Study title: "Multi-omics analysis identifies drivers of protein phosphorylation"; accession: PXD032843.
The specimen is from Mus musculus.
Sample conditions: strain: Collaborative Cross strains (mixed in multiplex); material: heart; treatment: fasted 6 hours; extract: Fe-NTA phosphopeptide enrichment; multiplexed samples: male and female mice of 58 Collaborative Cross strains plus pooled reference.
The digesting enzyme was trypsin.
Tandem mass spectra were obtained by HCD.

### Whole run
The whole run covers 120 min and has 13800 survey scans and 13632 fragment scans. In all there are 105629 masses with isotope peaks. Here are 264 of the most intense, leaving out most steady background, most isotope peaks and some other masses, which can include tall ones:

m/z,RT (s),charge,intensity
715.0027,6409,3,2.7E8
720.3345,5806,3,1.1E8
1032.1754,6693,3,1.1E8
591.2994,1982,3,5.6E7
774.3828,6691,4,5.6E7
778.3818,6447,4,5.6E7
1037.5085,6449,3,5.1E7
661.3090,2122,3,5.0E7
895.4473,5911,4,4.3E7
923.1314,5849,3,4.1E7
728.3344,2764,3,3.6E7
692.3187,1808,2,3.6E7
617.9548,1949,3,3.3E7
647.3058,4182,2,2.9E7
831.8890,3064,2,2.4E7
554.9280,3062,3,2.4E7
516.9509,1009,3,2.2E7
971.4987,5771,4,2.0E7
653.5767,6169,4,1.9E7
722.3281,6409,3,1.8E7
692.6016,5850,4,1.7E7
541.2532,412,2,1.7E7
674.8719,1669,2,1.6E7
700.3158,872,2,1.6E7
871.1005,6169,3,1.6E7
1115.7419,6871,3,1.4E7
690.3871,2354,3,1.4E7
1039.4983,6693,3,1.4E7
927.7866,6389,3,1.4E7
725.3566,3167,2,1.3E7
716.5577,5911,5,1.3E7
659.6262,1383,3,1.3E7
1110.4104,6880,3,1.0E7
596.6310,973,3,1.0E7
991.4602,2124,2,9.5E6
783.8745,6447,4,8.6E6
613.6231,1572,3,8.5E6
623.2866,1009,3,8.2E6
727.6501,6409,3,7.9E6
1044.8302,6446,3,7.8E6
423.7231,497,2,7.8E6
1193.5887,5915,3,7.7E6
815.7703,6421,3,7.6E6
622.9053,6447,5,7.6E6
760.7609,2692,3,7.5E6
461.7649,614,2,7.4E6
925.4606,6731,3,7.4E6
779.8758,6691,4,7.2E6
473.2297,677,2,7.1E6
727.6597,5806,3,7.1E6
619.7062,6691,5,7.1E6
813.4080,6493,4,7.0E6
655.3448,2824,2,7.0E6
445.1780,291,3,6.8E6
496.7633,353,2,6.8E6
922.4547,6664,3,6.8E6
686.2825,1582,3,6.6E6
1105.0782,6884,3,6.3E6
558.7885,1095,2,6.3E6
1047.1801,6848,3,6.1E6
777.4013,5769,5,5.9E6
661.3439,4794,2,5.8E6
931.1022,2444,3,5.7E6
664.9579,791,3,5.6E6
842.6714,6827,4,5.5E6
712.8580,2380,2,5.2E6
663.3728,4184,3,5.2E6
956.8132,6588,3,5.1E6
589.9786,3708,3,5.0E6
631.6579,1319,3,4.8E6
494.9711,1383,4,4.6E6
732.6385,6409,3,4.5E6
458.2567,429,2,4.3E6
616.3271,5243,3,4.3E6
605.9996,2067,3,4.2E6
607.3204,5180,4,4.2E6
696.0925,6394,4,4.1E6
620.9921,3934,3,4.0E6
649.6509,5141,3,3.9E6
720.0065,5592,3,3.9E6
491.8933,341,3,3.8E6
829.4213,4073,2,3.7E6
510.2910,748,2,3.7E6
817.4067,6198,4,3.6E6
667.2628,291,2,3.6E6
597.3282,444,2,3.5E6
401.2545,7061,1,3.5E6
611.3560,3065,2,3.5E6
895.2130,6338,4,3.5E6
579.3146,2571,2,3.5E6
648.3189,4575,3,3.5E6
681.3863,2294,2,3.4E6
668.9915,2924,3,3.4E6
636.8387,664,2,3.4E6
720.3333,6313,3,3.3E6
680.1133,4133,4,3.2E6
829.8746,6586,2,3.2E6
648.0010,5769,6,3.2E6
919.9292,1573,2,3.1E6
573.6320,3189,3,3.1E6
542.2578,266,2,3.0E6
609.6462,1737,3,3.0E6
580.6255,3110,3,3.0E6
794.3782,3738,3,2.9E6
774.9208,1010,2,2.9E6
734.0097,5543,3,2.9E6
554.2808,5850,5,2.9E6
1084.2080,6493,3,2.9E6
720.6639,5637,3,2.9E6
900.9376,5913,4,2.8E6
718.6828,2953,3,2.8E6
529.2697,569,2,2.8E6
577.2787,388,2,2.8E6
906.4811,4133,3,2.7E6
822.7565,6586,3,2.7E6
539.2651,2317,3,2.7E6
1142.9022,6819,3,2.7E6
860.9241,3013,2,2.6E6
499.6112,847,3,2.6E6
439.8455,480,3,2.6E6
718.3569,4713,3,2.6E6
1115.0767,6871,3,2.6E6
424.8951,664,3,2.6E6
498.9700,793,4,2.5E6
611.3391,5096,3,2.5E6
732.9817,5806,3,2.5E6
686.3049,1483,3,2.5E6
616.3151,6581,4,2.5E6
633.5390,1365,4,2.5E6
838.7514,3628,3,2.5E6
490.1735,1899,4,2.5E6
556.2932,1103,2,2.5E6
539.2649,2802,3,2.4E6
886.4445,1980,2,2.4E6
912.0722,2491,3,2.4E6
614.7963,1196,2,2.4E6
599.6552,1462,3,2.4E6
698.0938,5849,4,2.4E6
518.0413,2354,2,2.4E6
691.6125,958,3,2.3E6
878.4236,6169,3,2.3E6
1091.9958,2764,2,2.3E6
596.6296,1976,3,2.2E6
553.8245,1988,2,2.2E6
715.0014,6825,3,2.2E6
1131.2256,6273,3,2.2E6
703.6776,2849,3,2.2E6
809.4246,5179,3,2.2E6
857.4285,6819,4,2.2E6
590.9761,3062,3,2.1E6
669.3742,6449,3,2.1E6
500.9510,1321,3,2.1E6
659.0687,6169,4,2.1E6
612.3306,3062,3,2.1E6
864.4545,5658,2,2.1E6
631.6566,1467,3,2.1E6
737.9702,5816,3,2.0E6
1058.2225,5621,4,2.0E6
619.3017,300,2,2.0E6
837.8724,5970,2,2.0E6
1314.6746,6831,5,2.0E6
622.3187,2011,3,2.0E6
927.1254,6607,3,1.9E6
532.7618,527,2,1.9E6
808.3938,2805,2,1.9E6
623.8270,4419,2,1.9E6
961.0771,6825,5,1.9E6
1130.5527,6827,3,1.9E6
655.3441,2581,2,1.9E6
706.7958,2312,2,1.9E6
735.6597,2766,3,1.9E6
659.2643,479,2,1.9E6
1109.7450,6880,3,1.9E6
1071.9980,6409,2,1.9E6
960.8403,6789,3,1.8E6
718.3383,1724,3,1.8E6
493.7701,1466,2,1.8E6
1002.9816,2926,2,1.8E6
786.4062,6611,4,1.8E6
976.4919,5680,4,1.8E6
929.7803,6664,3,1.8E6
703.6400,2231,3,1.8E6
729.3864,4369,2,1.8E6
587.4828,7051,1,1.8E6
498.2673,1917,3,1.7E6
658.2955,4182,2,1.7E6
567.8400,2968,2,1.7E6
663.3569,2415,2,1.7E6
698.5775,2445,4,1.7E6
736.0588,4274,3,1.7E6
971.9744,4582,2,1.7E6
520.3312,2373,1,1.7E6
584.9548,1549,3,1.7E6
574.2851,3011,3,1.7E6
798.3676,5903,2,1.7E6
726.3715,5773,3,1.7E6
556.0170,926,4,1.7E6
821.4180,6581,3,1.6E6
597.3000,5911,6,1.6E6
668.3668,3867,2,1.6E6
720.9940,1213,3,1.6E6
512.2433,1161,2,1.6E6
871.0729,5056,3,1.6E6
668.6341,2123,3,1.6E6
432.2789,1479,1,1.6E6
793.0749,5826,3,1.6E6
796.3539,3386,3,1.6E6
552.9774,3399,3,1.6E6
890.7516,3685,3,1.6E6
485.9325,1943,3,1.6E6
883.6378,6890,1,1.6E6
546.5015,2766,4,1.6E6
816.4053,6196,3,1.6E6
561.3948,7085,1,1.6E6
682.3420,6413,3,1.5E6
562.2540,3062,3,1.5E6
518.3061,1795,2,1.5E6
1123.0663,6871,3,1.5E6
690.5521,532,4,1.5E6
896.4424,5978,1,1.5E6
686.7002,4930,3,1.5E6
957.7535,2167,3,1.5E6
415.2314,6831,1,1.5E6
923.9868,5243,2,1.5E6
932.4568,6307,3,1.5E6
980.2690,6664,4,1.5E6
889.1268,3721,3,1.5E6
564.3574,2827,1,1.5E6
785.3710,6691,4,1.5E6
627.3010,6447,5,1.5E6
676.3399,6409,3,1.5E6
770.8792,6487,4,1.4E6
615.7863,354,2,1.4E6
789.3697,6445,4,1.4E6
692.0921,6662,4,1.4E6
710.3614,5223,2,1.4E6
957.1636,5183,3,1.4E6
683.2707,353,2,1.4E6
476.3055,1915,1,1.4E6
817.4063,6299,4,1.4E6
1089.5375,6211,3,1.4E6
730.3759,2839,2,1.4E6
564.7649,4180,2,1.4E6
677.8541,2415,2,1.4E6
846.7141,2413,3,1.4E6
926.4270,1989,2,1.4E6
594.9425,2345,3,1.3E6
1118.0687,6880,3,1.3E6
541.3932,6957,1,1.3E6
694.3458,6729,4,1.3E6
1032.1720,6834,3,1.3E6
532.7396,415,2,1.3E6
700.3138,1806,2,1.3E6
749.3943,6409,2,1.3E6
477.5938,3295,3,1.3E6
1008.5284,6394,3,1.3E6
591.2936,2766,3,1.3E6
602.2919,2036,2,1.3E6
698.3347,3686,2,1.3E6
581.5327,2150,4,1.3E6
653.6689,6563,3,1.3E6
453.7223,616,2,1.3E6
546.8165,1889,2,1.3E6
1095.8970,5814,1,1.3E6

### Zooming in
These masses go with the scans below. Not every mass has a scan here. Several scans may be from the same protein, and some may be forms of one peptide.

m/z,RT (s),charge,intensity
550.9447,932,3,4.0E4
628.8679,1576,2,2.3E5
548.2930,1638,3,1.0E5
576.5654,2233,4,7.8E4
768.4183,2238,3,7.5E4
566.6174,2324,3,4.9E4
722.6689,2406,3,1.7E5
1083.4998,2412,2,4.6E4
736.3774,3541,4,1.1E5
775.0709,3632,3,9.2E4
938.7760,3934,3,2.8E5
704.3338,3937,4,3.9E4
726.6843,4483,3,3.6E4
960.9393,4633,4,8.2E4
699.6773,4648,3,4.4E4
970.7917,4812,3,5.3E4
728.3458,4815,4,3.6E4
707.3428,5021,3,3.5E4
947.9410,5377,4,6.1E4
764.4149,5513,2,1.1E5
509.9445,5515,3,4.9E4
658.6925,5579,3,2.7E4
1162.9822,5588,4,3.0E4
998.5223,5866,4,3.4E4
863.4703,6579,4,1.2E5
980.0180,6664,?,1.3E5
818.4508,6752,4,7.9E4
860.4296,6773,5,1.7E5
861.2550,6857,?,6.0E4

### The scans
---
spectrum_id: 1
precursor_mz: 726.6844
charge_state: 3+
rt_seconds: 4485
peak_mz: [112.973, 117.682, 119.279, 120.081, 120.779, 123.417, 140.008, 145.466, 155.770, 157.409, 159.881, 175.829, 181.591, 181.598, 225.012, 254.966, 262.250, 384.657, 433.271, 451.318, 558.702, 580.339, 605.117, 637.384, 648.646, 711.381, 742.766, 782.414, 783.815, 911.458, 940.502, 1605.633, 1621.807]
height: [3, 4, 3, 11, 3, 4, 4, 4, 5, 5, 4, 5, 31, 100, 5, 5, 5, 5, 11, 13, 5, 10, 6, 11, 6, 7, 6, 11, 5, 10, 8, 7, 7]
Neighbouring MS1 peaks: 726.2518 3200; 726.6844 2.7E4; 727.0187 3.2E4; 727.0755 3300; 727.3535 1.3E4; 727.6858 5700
Peptide matches:
1. (tmtpro)-QFMAETQFSS(ph)GEK(tmtpro) [uncertain, 55%]
2. (tmtpro)-QFMAETQFS(ph)SGEK(tmtpro) [uncertain, 40%]
From: Caprin-1 (Caprin1, Q60865)
Ion assignments, assuming the first: 451.318: y1+; 637.384: y3+; 433.271: b1+; 580.339: b2+; 711.381: b3+; 782.414: b4+; 911.458: b5+; 940.502: y6-H3PO4+; 120.081: F immonium

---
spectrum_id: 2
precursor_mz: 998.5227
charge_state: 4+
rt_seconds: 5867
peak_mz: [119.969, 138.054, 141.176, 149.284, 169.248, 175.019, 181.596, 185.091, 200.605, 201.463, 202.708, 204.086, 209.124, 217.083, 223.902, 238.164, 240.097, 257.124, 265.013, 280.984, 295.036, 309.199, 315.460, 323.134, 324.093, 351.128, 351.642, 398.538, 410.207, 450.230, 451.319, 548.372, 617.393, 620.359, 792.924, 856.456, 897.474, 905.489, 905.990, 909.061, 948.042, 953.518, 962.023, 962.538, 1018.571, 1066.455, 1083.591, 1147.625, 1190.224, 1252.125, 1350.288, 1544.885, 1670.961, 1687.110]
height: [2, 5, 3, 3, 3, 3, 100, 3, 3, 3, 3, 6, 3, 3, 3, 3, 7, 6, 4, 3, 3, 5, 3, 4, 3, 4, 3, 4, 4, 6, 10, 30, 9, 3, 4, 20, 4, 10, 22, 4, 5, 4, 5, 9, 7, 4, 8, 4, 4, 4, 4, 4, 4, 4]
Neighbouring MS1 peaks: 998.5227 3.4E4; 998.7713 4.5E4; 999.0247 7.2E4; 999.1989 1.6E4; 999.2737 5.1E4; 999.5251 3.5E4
Peptide matches:
1. (tmtpro)-LDSTQLQQLHNQVLLEQQQLQNTSPSS(ph)PK(tmtpro) [probable, 90%]
From: Myopalladin (Mypn, Q5DTJ9)
Ion assignments: 451.319: y1+; 548.372: y2+; 450.230: y5++; 620.359: b3+; 962.538: b6+; 905.489: b13++; 962.023: b14++; 1018.571: b15++; 617.393: y3-H3PO4+; 309.199: y3-H3PO4++; 953.518: b14-NH3++; 905.990: b13++ 13C

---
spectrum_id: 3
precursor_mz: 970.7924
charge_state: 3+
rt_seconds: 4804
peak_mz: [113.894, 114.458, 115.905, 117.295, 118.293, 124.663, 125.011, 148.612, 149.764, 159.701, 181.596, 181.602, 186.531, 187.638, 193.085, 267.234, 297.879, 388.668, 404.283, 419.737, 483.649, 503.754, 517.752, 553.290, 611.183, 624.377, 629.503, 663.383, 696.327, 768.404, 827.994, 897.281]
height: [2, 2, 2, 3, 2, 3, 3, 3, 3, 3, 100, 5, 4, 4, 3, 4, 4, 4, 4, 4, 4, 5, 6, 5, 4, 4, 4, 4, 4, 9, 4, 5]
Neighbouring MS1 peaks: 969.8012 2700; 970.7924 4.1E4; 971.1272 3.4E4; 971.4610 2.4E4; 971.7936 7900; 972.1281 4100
Peptide matches:
1. (tmtpro)-VHT(ph)PSGAVEEC(cam)YVSELDSDK(tmtpro) [favoured, 75%]
2. (tmtpro)-VHTPS(ph)GAVEEC(cam)YVSELDSDK(tmtpro) [outside chance, 15%]
From: Filamin-C (Flnc, Q8VHX6)
Ion assignments, assuming the first: 768.404: y4+; 404.283: b1+; 517.752: b7++; 696.327: b10++; 624.377: b3-H3PO4+

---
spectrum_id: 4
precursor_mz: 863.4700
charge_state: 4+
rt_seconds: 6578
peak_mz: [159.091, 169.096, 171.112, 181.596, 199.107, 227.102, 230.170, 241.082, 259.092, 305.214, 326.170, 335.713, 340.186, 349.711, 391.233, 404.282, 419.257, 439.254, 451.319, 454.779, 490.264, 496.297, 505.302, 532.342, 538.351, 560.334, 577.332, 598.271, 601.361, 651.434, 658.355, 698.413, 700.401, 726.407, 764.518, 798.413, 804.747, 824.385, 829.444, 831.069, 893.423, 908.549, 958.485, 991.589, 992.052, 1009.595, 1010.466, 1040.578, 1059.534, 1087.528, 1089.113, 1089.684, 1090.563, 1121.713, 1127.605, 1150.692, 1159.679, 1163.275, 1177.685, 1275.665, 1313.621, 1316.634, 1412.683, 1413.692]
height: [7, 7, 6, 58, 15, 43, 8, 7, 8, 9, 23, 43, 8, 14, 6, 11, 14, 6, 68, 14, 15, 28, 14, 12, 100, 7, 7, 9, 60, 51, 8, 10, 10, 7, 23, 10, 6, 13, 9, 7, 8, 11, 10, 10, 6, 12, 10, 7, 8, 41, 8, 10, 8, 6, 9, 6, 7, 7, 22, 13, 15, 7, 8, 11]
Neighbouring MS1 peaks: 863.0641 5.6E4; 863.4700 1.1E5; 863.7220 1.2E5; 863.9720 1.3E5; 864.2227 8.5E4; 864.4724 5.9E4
Peptide matches:
1. (tmtpro)-NLS(ph)PPLTPAPPPPTPLEEEPEVLLSK(tmtpro) [probable, 90%]
From: Rho GTPase-activating protein 31 (Arhgap31, A6X8Z5)
Ion assignments: 451.319: y1+; 538.351: y2+; 651.434: y3+; 764.518: y4+; 1089.684: y7+; 419.257: b1+; 532.342: b2+; 1275.665: b9+; 601.361: b3-H3PO4+; 698.413: b4-H3PO4+; 908.549: b6-H3PO4+; 1009.595: b7-H3PO4+; 1177.685: b9-H3PO4+; 326.170: int PEV; 340.186: int PLE; 439.254: int PEVL; 490.264: int PPPPT; 577.332: int PPLTPA; 598.271: int PLEEE; 305.214: tag ion

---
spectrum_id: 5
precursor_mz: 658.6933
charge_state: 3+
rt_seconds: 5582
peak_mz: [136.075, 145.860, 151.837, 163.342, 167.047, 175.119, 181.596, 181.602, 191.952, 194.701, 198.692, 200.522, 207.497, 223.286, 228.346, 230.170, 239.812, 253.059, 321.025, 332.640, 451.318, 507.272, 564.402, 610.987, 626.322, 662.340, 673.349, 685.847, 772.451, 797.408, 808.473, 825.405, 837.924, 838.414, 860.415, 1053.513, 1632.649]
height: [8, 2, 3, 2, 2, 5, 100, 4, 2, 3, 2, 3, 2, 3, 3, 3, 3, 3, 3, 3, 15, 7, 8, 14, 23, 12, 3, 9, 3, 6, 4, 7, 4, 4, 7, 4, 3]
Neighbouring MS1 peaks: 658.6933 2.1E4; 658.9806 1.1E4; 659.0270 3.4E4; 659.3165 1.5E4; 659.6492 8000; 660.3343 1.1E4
Peptide matches:
1. (tmtpro)-NADGYIDLDELK(tmtpro) [probable, 95%]
From: Troponin C, slow skeletal and cardiac muscles (Tnnc1, P19123)
Ion assignments: 451.318: y1+; 564.402: y2+; 808.473: y4+; 662.340: b4+; 825.405: b5+; 1053.513: b7+; 797.408: a5+; 136.075: Y immonium

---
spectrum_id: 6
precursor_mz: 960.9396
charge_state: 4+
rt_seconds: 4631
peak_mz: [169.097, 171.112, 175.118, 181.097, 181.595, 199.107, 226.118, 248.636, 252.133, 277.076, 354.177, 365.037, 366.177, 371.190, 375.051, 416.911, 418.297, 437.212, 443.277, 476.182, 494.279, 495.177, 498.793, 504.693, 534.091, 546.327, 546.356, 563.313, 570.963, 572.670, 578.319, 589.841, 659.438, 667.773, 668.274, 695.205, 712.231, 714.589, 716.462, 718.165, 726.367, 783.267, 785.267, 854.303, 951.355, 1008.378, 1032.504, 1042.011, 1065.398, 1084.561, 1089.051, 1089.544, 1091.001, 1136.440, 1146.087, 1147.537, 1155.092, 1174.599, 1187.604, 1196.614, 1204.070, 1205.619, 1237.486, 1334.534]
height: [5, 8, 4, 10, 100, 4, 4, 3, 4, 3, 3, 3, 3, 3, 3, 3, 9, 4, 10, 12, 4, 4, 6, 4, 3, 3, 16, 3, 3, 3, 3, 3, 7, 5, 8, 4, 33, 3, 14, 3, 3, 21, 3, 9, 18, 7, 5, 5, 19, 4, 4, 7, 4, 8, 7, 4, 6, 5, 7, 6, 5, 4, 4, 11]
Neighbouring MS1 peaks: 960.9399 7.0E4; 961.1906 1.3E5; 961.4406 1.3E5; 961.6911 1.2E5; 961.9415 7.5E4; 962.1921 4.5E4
Peptide matches:
1. (tmtpro)-LQLGTSQEGQGQTGSHGELLT(ph)PTAGGPAAGC(cam)C(cam)C(cam)R [uncertain, 40%]
2. (tmtpro)-LQLGTSQEGQGQTGS(ph)HGELLTPTAGGPAAGC(cam)C(cam)C(cam)R [outside chance, 20%]
3. (tmtpro)-LQLGTS(ph)QEGQGQTGSHGELLTPTAGGPAAGC(cam)C(cam)C(cam)R [outside chance, 15%]
4. (tmtpro)-LQLGT(ph)SQEGQGQTGSHGELLTPTAGGPAAGC(cam)C(cam)C(cam)R [outside chance, 10%]
From: Calcium/calmodulin-dependent protein kinase type 1 (Camk1, Q91YS8), if the peptide is right
Ion assignments, assuming the first: 175.118: y1+; 495.177: y3+; 712.231: y5+; 783.267: y6+; 854.303: y7+; 951.355: y8+; 476.182: y8++; 1008.378: y9+; 504.693: y9++; 1065.398: y10+; 1136.440: y11+; 1237.486: y12+; 1334.534: y13+; 667.773: y13++; 418.297: b1+; 546.356: b2+; 659.438: b3+; 716.462: b4+; 695.205: y5-NH3+; 1042.011: b18-NH3++; 1155.092: b20-NH3++; 169.097: int PA; 171.112: int LG; 181.097: int PT-H2O; 199.107: int PT; 226.118: int GPA; 437.212: int HGEL

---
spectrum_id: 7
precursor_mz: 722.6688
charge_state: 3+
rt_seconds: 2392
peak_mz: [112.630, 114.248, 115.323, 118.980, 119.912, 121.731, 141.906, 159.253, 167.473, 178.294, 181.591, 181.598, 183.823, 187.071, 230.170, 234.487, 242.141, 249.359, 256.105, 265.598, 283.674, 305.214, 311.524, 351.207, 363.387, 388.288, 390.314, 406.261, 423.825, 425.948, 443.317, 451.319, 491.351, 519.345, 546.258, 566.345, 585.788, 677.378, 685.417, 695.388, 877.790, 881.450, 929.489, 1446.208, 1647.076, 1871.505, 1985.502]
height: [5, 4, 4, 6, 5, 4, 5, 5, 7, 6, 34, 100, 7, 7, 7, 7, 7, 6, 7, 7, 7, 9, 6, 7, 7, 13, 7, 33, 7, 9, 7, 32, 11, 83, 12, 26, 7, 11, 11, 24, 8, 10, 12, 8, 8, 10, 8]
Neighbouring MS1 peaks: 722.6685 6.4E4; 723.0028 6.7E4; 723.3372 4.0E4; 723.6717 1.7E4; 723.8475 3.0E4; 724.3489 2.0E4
Peptide matches:
1. (tmtpro)-TLPS(ph)EDEEGEEDK(tmtpro) [secure, 99%]
From: Isoform 2 of Nesprin-1 (Syne1, Q6ZWR6-2) (or a close relative)
Ion assignments: 451.319: y1+; 566.345: y2+; 283.674: y2++; 695.388: y3+; 881.450: y5+; 406.261: b1+; 519.345: b2+; 677.378: y3-H2O+; 685.417: b4-H3PO4+; 929.489: b6-H3PO4+; 491.351: a2+; 187.071: int EG; 305.214: tag ion

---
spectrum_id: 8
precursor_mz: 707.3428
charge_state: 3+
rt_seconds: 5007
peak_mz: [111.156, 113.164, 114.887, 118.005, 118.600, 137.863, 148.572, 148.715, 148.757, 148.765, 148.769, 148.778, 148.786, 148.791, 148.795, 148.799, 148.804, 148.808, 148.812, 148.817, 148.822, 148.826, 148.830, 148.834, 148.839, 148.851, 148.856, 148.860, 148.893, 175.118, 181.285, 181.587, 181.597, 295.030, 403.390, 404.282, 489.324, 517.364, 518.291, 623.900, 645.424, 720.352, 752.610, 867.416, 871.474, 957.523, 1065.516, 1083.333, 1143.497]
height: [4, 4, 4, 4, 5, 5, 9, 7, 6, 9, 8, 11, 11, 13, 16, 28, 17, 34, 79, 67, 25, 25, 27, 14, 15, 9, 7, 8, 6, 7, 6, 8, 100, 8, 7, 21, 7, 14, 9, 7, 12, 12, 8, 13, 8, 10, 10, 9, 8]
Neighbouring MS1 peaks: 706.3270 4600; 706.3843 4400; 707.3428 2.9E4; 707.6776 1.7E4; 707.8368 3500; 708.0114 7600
Peptide matches:
1. (tmtpro)-VLQENS(ph)PTFSDLTER [secure, 98%]
From: Myopalladin (Mypn, Q5DTJ9)
Ion assignments: 175.118: y1+; 518.291: y4+; 720.352: y6+; 867.416: y7+; 1065.516: y9+; 404.282: b1+; 517.364: b2+; 645.424: b3+; 871.474: b5-NH3+; 957.523: b6-H3PO4+

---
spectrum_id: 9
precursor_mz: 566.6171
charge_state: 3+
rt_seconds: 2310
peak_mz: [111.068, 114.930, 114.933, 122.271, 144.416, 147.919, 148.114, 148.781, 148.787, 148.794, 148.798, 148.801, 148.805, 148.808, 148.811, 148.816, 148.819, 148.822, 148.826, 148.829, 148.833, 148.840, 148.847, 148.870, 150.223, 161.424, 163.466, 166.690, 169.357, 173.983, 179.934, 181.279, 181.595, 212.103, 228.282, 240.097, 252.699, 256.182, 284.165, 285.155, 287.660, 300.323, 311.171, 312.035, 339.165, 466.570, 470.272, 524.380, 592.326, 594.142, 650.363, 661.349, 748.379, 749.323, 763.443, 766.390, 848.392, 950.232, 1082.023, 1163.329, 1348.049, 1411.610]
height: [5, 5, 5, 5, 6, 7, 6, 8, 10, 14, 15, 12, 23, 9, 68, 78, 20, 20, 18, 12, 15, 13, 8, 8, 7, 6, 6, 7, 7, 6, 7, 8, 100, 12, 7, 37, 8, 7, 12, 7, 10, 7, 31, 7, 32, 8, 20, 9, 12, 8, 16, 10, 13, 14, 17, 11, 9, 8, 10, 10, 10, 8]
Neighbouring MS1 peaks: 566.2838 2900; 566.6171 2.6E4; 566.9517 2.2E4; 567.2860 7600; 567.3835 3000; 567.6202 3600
Peptide matches: not identified

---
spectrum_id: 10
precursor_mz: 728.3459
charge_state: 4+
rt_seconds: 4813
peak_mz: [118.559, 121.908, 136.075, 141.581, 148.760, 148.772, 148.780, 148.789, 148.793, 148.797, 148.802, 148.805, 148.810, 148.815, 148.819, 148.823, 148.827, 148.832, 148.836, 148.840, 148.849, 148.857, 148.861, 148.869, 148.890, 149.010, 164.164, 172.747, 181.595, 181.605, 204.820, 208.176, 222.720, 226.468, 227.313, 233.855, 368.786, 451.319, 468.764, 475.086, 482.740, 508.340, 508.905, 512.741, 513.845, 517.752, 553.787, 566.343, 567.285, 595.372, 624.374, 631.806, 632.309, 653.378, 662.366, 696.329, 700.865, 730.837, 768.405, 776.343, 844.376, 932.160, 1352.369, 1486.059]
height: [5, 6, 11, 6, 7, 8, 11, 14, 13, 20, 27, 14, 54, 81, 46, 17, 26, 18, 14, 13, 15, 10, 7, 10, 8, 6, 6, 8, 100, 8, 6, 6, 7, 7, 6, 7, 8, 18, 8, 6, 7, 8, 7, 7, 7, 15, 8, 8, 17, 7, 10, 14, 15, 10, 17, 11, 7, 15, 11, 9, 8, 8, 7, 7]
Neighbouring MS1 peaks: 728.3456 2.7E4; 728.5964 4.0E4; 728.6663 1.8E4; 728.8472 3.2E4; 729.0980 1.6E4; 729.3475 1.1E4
Peptide matches:
1. (tmtpro)-VHT(ph)PSGAVEEC(cam)YVSELDSDK(tmtpro) [favoured, 80%]
2. (tmtpro)-VHTPS(ph)GAVEEC(cam)YVSELDSDK(tmtpro) [outside chance, 15%]
From: Filamin-C (Flnc, Q8VHX6)
Ion assignments, assuming the first: 451.319: y1+; 566.343: y2+; 653.378: y3+; 768.405: y4+; 517.752: b7++; 567.285: b8++; 631.806: b9++; 696.329: b10++; 776.343: b11++; 624.374: b3-H3PO4+; 468.764: b7-H3PO4++; 136.075: Y immonium; 632.309: b9++ 13C

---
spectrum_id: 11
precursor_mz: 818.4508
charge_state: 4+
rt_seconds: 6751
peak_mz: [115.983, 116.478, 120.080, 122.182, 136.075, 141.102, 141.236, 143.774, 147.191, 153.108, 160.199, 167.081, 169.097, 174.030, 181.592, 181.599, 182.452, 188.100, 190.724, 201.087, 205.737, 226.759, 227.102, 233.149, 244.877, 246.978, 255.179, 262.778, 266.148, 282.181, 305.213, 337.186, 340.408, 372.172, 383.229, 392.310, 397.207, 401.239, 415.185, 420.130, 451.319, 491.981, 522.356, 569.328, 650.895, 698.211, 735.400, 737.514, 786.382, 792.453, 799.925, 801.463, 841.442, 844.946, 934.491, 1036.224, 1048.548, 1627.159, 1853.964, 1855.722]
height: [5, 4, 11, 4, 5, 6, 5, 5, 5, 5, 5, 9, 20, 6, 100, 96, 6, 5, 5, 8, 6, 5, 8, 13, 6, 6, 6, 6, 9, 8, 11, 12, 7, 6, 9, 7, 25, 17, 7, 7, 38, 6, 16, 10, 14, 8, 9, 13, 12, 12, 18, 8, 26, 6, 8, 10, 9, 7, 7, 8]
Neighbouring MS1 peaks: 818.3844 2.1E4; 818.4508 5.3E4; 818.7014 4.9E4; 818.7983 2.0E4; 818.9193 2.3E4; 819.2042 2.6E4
Peptide matches:
1. (tmtpro)-K(tmtpro)PS(ph)PTQAAETPALDLPLPSVPAPATL [favoured, 80%]
2. (tmtpro)-K(tmtpro)PSPT(ph)QAAETPALDLPLPSVPAPATL [outside chance, 10%]
From: Negative elongation factor B (Nelfb, Q8C4Y3)
Ion assignments, assuming the first: 233.149: y2+; 401.239: y4+; 569.328: y6+; 737.514: b1+; 735.400: b8++; 799.925: b9++; 934.491: b12++; 1048.548: b14++; 383.229: y4-H2O+; 650.895: b7-H3PO4++; 801.463: b10-H3PO4++; 841.442: b10-H2O++; 266.148: int PAP; 282.181: int PAL; 337.186: int PAPA; 397.207: int PALD; 305.213: tag ion

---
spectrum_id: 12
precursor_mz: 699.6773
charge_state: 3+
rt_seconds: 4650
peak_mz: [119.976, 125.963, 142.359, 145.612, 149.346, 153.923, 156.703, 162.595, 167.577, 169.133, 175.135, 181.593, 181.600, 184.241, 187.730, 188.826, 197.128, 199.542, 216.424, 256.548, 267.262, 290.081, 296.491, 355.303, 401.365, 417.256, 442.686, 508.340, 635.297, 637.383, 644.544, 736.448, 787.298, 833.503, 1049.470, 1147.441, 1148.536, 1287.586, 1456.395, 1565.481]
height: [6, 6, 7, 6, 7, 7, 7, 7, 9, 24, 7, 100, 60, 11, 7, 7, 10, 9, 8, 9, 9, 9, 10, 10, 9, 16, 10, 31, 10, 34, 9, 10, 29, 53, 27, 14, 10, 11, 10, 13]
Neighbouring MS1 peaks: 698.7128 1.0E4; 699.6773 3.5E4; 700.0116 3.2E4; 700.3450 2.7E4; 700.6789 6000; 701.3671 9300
Peptide matches:
1. (tmtpro)-S(ph)MDSLC(cam)SVPVEGK(tmtpro) [favoured, 70%]
2. (tmtpro)-SMDS(ph)LC(cam)SVPVEGK(tmtpro) [outside chance, 20%]
From: Rho GTPase-activating protein 31 (Arhgap31, A6X8Z5)
Ion assignments, assuming the first: 508.340: y2+; 637.383: y3+; 736.448: y4+; 833.503: y5+; 417.256: y5++; 787.298: b4-H2O+; 1147.441: b7-H2O+

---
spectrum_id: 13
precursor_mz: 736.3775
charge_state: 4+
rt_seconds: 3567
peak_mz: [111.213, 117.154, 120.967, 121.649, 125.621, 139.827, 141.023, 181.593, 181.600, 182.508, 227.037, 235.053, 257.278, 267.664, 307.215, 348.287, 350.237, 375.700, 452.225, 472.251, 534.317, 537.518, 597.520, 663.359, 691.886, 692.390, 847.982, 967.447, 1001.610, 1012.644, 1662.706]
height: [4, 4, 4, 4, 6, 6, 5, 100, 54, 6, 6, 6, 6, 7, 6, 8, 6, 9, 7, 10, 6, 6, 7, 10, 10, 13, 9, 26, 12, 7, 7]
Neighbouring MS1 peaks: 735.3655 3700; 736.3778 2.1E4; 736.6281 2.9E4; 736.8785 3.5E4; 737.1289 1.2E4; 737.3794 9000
Peptide matches:
1. (tmtpro)-TQESC(cam)GIAPLTPSQS(ph)PK(tmtpro)PEAR [favoured, 70%]
2. (tmtpro)-TQESC(cam)GIAPLTPS(ph)QSPK(tmtpro)PEAR [outside chance, 15%]
From: Heat shock 70 kDa protein 12B (Hspa12b, Q9CZJ2)
Ion assignments, assuming the first: 472.251: y4+; 1001.610: y6+; 534.317: b2+; 663.359: b3+; 967.447: b6+; 691.886: y10-H3PO4++; 692.390: y10-H3PO4++ 13C

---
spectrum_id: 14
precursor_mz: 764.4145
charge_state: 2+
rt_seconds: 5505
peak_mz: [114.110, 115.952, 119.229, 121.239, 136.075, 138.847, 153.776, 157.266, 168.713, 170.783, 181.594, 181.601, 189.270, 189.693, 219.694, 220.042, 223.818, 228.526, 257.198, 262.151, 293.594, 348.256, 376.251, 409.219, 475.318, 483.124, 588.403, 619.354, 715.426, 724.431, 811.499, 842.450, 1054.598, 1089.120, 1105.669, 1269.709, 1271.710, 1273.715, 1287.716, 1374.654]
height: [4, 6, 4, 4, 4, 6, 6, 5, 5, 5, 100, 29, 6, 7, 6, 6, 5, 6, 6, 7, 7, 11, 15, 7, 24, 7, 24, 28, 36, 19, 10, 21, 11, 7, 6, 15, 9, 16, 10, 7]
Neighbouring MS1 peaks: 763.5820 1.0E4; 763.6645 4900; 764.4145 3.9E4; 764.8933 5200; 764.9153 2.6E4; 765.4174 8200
Peptide matches:
1. (tmtpro)-AVLPGS(ph)PIFSR [secure, 99%]
From: RelA-associated inhibitor (Ppp1r13l, Q5I1X5)
Ion assignments: 262.151: y2+; 409.219: y3+; 619.354: y5+; 376.251: b1+; 475.318: b2+; 588.403: b3+; 842.450: y8-H3PO4+; 1054.598: y10-H3PO4+; 811.499: b6-H3PO4+; 348.256: a1+; 715.426: precursor-H3PO4++

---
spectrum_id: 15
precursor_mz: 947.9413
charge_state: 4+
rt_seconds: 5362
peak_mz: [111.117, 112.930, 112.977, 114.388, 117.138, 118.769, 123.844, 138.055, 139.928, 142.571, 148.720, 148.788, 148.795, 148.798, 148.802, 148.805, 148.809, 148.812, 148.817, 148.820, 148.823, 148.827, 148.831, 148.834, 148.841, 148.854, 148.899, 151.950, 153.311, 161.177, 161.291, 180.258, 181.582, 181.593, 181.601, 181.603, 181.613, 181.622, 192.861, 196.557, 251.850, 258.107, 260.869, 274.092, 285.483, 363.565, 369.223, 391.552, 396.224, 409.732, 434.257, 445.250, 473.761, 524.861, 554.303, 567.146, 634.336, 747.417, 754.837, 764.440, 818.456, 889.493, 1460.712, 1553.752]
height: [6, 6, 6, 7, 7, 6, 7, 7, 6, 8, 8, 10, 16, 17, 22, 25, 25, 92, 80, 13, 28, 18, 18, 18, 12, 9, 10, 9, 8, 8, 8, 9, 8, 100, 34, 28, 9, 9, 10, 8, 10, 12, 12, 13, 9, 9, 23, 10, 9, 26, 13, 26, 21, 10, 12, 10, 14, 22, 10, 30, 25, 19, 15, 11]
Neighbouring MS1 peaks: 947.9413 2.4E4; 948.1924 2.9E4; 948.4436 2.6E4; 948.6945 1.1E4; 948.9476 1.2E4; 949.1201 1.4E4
Peptide matches:
1. (tmtpro)-EAELAAGEAAAGDSTPGSSPSSLYY(ph)EEPLGQPPR [uncertain, 50%]
2. (tmtpro)-EAELAAGEAAAGDSTPGSSPSSLY(ph)YEEPLGQPPR [outside chance, 30%]
From: Myopalladin (Mypn, Q5DTJ9), if the peptide is right
Ion assignments, assuming the first: 369.223: y3+; 554.303: y5+; 764.440: y7+; 434.257: b1+; 634.336: b3+; 747.417: b4+; 818.456: b5+; 889.493: b6+; 1460.712: b13+

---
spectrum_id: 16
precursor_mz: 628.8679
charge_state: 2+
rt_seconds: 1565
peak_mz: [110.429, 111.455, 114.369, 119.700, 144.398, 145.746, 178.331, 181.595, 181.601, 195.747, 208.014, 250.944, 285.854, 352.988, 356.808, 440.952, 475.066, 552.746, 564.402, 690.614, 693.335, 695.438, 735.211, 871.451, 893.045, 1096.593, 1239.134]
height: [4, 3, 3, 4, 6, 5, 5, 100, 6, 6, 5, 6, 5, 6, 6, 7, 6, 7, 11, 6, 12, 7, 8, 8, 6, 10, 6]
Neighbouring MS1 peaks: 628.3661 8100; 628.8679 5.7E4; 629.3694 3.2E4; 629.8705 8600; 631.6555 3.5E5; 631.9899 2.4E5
Peptide matches: none found

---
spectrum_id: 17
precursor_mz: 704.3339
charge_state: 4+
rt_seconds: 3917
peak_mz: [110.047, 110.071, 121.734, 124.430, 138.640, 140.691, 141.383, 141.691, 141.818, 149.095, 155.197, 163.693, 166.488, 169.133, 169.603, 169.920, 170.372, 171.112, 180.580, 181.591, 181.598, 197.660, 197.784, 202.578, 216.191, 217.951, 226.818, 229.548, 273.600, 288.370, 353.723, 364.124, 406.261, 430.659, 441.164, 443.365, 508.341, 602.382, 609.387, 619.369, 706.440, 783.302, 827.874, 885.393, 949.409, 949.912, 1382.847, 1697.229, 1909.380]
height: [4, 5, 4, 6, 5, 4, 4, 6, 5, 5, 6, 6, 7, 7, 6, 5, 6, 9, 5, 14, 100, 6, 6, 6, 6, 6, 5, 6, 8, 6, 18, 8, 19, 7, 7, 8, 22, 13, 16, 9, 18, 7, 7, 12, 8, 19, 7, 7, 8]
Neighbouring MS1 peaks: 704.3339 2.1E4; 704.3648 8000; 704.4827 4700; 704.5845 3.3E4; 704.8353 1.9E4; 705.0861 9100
Peptide matches:
1. (tmtpro)-TPVDES(ph)DDEIEHDEIPTGK(tmtpro) [probable, 90%]
From: Myopalladin (Mypn, Q5DTJ9)
Ion assignments: 508.341: y2+; 609.387: y3+; 706.440: y4+; 353.723: y4++; 406.261: b1+; 602.382: b3+; 949.409: b14-H3PO4++; 110.071: H immonium

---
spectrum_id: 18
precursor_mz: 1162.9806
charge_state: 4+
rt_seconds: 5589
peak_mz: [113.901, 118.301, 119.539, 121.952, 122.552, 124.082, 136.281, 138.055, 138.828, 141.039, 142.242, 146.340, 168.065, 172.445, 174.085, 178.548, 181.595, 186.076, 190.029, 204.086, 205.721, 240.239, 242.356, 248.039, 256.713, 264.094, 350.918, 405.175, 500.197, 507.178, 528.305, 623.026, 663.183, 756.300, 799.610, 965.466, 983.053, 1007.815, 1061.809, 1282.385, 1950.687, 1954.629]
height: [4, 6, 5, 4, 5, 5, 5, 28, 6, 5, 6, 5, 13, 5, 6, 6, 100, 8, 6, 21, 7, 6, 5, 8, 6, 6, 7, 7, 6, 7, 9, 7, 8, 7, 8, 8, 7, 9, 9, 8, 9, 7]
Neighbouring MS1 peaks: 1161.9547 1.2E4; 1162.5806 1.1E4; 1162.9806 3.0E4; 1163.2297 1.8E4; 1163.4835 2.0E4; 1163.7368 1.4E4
Peptide matches: no reliable match

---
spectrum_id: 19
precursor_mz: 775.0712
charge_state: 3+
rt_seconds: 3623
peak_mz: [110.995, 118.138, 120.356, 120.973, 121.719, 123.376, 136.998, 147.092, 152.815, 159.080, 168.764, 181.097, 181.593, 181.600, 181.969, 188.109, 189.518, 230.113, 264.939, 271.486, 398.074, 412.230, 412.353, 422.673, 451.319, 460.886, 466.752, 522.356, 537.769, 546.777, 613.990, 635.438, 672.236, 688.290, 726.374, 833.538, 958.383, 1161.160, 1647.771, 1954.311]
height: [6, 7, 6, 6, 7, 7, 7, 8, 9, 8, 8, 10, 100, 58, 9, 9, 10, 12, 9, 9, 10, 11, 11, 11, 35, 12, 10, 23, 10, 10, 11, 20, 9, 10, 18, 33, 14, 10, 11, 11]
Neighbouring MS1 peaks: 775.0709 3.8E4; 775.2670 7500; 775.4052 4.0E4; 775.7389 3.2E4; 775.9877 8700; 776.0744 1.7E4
Peptide matches:
1. (tmtpro)-SES(ph)NSSITATQPTLAK(tmtpro) [uncertain, 55%]
2. (tmtpro)-S(ph)ESNSSITATQPTLAK(tmtpro) [outside chance, 25%]
3. (tmtpro)-SESNS(ph)SITATQPTLAK(tmtpro) [outside chance, 5%]
From: Dystonin (Dst, Q91ZU6)
Ion assignments, assuming the first: 451.319: y1+; 522.356: y2+; 635.438: y3+; 833.538: y5+; 688.290: b3+; 958.383: b6-H2O+

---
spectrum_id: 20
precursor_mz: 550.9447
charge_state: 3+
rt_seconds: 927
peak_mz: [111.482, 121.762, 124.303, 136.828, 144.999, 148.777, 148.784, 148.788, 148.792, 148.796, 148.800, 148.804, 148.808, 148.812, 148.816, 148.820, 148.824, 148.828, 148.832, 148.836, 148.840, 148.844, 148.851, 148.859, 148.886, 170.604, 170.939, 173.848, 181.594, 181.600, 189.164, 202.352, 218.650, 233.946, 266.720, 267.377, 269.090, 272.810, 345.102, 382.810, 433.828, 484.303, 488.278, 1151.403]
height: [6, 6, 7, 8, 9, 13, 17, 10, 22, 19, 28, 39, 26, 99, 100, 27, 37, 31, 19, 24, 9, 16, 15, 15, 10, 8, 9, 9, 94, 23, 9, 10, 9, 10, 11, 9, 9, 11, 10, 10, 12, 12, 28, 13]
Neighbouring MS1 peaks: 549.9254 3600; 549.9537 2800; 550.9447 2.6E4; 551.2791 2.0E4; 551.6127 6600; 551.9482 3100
Peptide matches: unidentified

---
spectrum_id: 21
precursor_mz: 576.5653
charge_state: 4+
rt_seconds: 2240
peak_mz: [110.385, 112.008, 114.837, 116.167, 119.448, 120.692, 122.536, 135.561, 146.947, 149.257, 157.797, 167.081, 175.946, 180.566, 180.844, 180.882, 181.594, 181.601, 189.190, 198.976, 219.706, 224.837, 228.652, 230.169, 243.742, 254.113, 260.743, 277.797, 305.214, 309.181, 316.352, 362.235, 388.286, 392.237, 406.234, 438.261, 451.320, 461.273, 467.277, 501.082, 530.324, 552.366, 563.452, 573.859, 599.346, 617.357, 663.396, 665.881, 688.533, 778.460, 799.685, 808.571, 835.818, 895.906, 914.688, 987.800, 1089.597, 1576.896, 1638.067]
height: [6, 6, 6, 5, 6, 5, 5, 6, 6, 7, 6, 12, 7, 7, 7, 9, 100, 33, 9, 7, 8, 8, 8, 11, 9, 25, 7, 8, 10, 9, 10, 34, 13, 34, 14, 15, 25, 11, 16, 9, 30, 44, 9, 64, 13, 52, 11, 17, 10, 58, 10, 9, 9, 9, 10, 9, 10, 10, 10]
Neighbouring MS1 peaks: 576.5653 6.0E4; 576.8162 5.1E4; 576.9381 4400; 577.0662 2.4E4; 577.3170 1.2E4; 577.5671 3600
Peptide matches:
1. (tmtpro)-GPASPK(tmtpro)DS(ph)PPETK(tmtpro) [secure, 99%]
From: Myopalladin (Mypn, Q5DTJ9)
Ion assignments: 451.320: y1+; 552.366: y2+; 778.460: y4+; 438.261: y5++; 362.235: b1+; 530.324: b3+; 617.357: b4+; 573.859: b6++; 663.396: y3-H2O+; 599.346: b4-H2O+; 665.881: b8-H3PO4++; 305.214: tag ion

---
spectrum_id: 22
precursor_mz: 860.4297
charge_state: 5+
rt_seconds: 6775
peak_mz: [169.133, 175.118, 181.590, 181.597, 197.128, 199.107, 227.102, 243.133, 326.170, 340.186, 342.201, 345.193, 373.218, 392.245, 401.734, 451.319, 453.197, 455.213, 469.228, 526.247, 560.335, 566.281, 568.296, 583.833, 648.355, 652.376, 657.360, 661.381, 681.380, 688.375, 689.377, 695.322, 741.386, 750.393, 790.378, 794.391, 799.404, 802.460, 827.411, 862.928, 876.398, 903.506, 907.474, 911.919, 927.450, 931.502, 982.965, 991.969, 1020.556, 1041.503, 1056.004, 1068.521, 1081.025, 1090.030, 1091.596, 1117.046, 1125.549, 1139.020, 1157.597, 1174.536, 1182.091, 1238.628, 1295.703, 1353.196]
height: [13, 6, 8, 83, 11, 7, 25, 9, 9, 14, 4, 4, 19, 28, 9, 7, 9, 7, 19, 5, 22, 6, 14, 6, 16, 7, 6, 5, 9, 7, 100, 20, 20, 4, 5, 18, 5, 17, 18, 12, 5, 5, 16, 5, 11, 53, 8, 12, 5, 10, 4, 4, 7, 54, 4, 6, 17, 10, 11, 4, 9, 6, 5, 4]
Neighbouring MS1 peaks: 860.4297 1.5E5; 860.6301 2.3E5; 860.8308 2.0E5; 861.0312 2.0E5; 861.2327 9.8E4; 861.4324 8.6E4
Peptide matches:
1. (tmtpro)-SPAELEPEPELEVLLAPVEEAGDADEGTVTRPLS(ph)PTR [probable, 95%]
From: RelA-associated inhibitor (Ppp1r13l, Q5I1X5)
Ion assignments: 175.118: y1+; 373.218: y3+; 790.378: y14++; 876.398: y16++; 911.919: y17++; 1139.020: y21++; 1174.536: y22++; 392.245: b1+; 560.335: b3+; 689.377: b4+; 802.460: b5+; 931.502: b6+; 1157.597: b8+; 652.376: y6-H3PO4+; 583.833: y11-H3PO4++; 1295.703: y12-H3PO4+; 648.355: y12-H3PO4++; 741.386: y14-H3PO4++; 827.411: y16-H3PO4++; 862.928: y17-H3PO4++; 927.450: y18-H3PO4++; 991.969: y19-H3PO4++; 1041.503: y20-H3PO4++; 1090.030: y21-H3PO4++; 1125.549: y22-H3PO4++; 1182.091: y23-H3PO4++; 1238.628: y24-H3PO4++; 661.381: a4+; 903.506: a6+; 169.133: int PV-CO; 197.128: int PV; 199.107: int PT; 227.102: int EP; 243.133: int EL; 326.170: int PVE; 340.186: int LEP; 342.201: int LEV; 453.197: int EPEP; 455.213: int PVEE; 469.228: int ELEP; 526.247: int PVEEA; 566.281: int PEPEL; 568.296: int PELEV; 681.380: int PELEVL; 695.322: int PEPELE

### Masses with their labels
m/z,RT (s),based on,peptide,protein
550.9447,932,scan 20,unknown,-
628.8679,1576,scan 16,unknown,-
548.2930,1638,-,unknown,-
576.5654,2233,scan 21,(tmtpro)-GPASPK(tmtpro)DS(ph)PPETK(tmtpro),Mypn
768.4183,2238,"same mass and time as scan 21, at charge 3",(tmtpro)-GPASPK(tmtpro)DS(ph)PPETK(tmtpro),Mypn
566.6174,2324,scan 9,unknown,-
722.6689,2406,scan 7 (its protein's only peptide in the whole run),(tmtpro)-TLPS(ph)EDEEGEEDK(tmtpro),Syne1 (or a close relative) (rests on one peptide)
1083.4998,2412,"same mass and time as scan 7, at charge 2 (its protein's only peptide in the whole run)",(tmtpro)-TLPS(ph)EDEEGEEDK(tmtpro),Syne1 (or a close relative) (rests on one peptide)
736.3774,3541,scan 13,(tmtpro)-TQESC(cam)GIAPLTPSQS(ph)PK(tmtpro)PEAR (site uncertain),Hspa12b
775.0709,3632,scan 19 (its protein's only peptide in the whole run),(tmtpro)-SES(ph)NSSITATQPTLAK(tmtpro) (site uncertain),Dst (rests on one peptide)
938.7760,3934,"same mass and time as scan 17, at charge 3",(tmtpro)-TPVDES(ph)DDEIEHDEIPTGK(tmtpro),Mypn
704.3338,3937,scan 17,(tmtpro)-TPVDES(ph)DDEIEHDEIPTGK(tmtpro),Mypn
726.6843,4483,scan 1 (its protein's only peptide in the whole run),(tmtpro)-QFMAETQFSS(ph)GEK(tmtpro) (site uncertain),Caprin1 (rests on one peptide)
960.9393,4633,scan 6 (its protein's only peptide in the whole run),(tmtpro)-LQLGTSQEGQGQTGSHGELLT(ph)PTAGGPAAGC(cam)C(cam)C(cam)R (only a guess),"Camk1, if the peptide is right (rests on one peptide)"
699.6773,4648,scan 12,(tmtpro)-S(ph)MDSLC(cam)SVPVEGK(tmtpro) (site uncertain),Arhgap31
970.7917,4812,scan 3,(tmtpro)-VHT(ph)PSGAVEEC(cam)YVSELDSDK(tmtpro) (site uncertain),Flnc
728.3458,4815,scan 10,(tmtpro)-VHT(ph)PSGAVEEC(cam)YVSELDSDK(tmtpro) (site uncertain),Flnc
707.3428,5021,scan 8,(tmtpro)-VLQENS(ph)PTFSDLTER,Mypn
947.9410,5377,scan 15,(tmtpro)-EAELAAGEAAAGDSTPGSSPSSLYY(ph)EEPLGQPPR (uncertain),"Mypn, if the peptide is right"
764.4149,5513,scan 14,(tmtpro)-AVLPGS(ph)PIFSR,Ppp1r13l
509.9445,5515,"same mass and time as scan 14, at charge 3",(tmtpro)-AVLPGS(ph)PIFSR,Ppp1r13l
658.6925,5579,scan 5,(tmtpro)-NADGYIDLDELK(tmtpro),Tnnc1
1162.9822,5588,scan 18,unknown,-
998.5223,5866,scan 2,(tmtpro)-LDSTQLQQLHNQVLLEQQQLQNTSPSS(ph)PK(tmtpro),Mypn
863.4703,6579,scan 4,(tmtpro)-NLS(ph)PPLTPAPPPPTPLEEEPEVLLSK(tmtpro),Arhgap31
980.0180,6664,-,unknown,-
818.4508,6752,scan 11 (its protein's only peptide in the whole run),(tmtpro)-K(tmtpro)PS(ph)PTQAAETPALDLPLPSVPAPATL (site uncertain),Nelfb (rests on one peptide)
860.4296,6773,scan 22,(tmtpro)-SPAELEPEPELEVLLAPVEEAGDADEGTVTRPLS(ph)PTR,Ppp1r13l
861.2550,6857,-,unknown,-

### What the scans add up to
- Scans 2, 8, 17 and 21: 4 peptides of Myopalladin (Mypn, Q5DTJ9). These scans cover residues 122-134, 189-203, 655-683 and 919-937 of its 1315 residues. Scan 15 may belong here too.
- Scans 4 and 12: 2 peptides of Rho GTPase-activating protein 31 (Arhgap31, A6X8Z5). These scans cover residues 343-355 and 763-788 of its 1425 residues.
- Scans 14 and 22: 2 peptides of RelA-associated inhibitor (Ppp1r13l, Q5I1X5). These scans cover residues 389-399 and 452-488 of its 824 residues.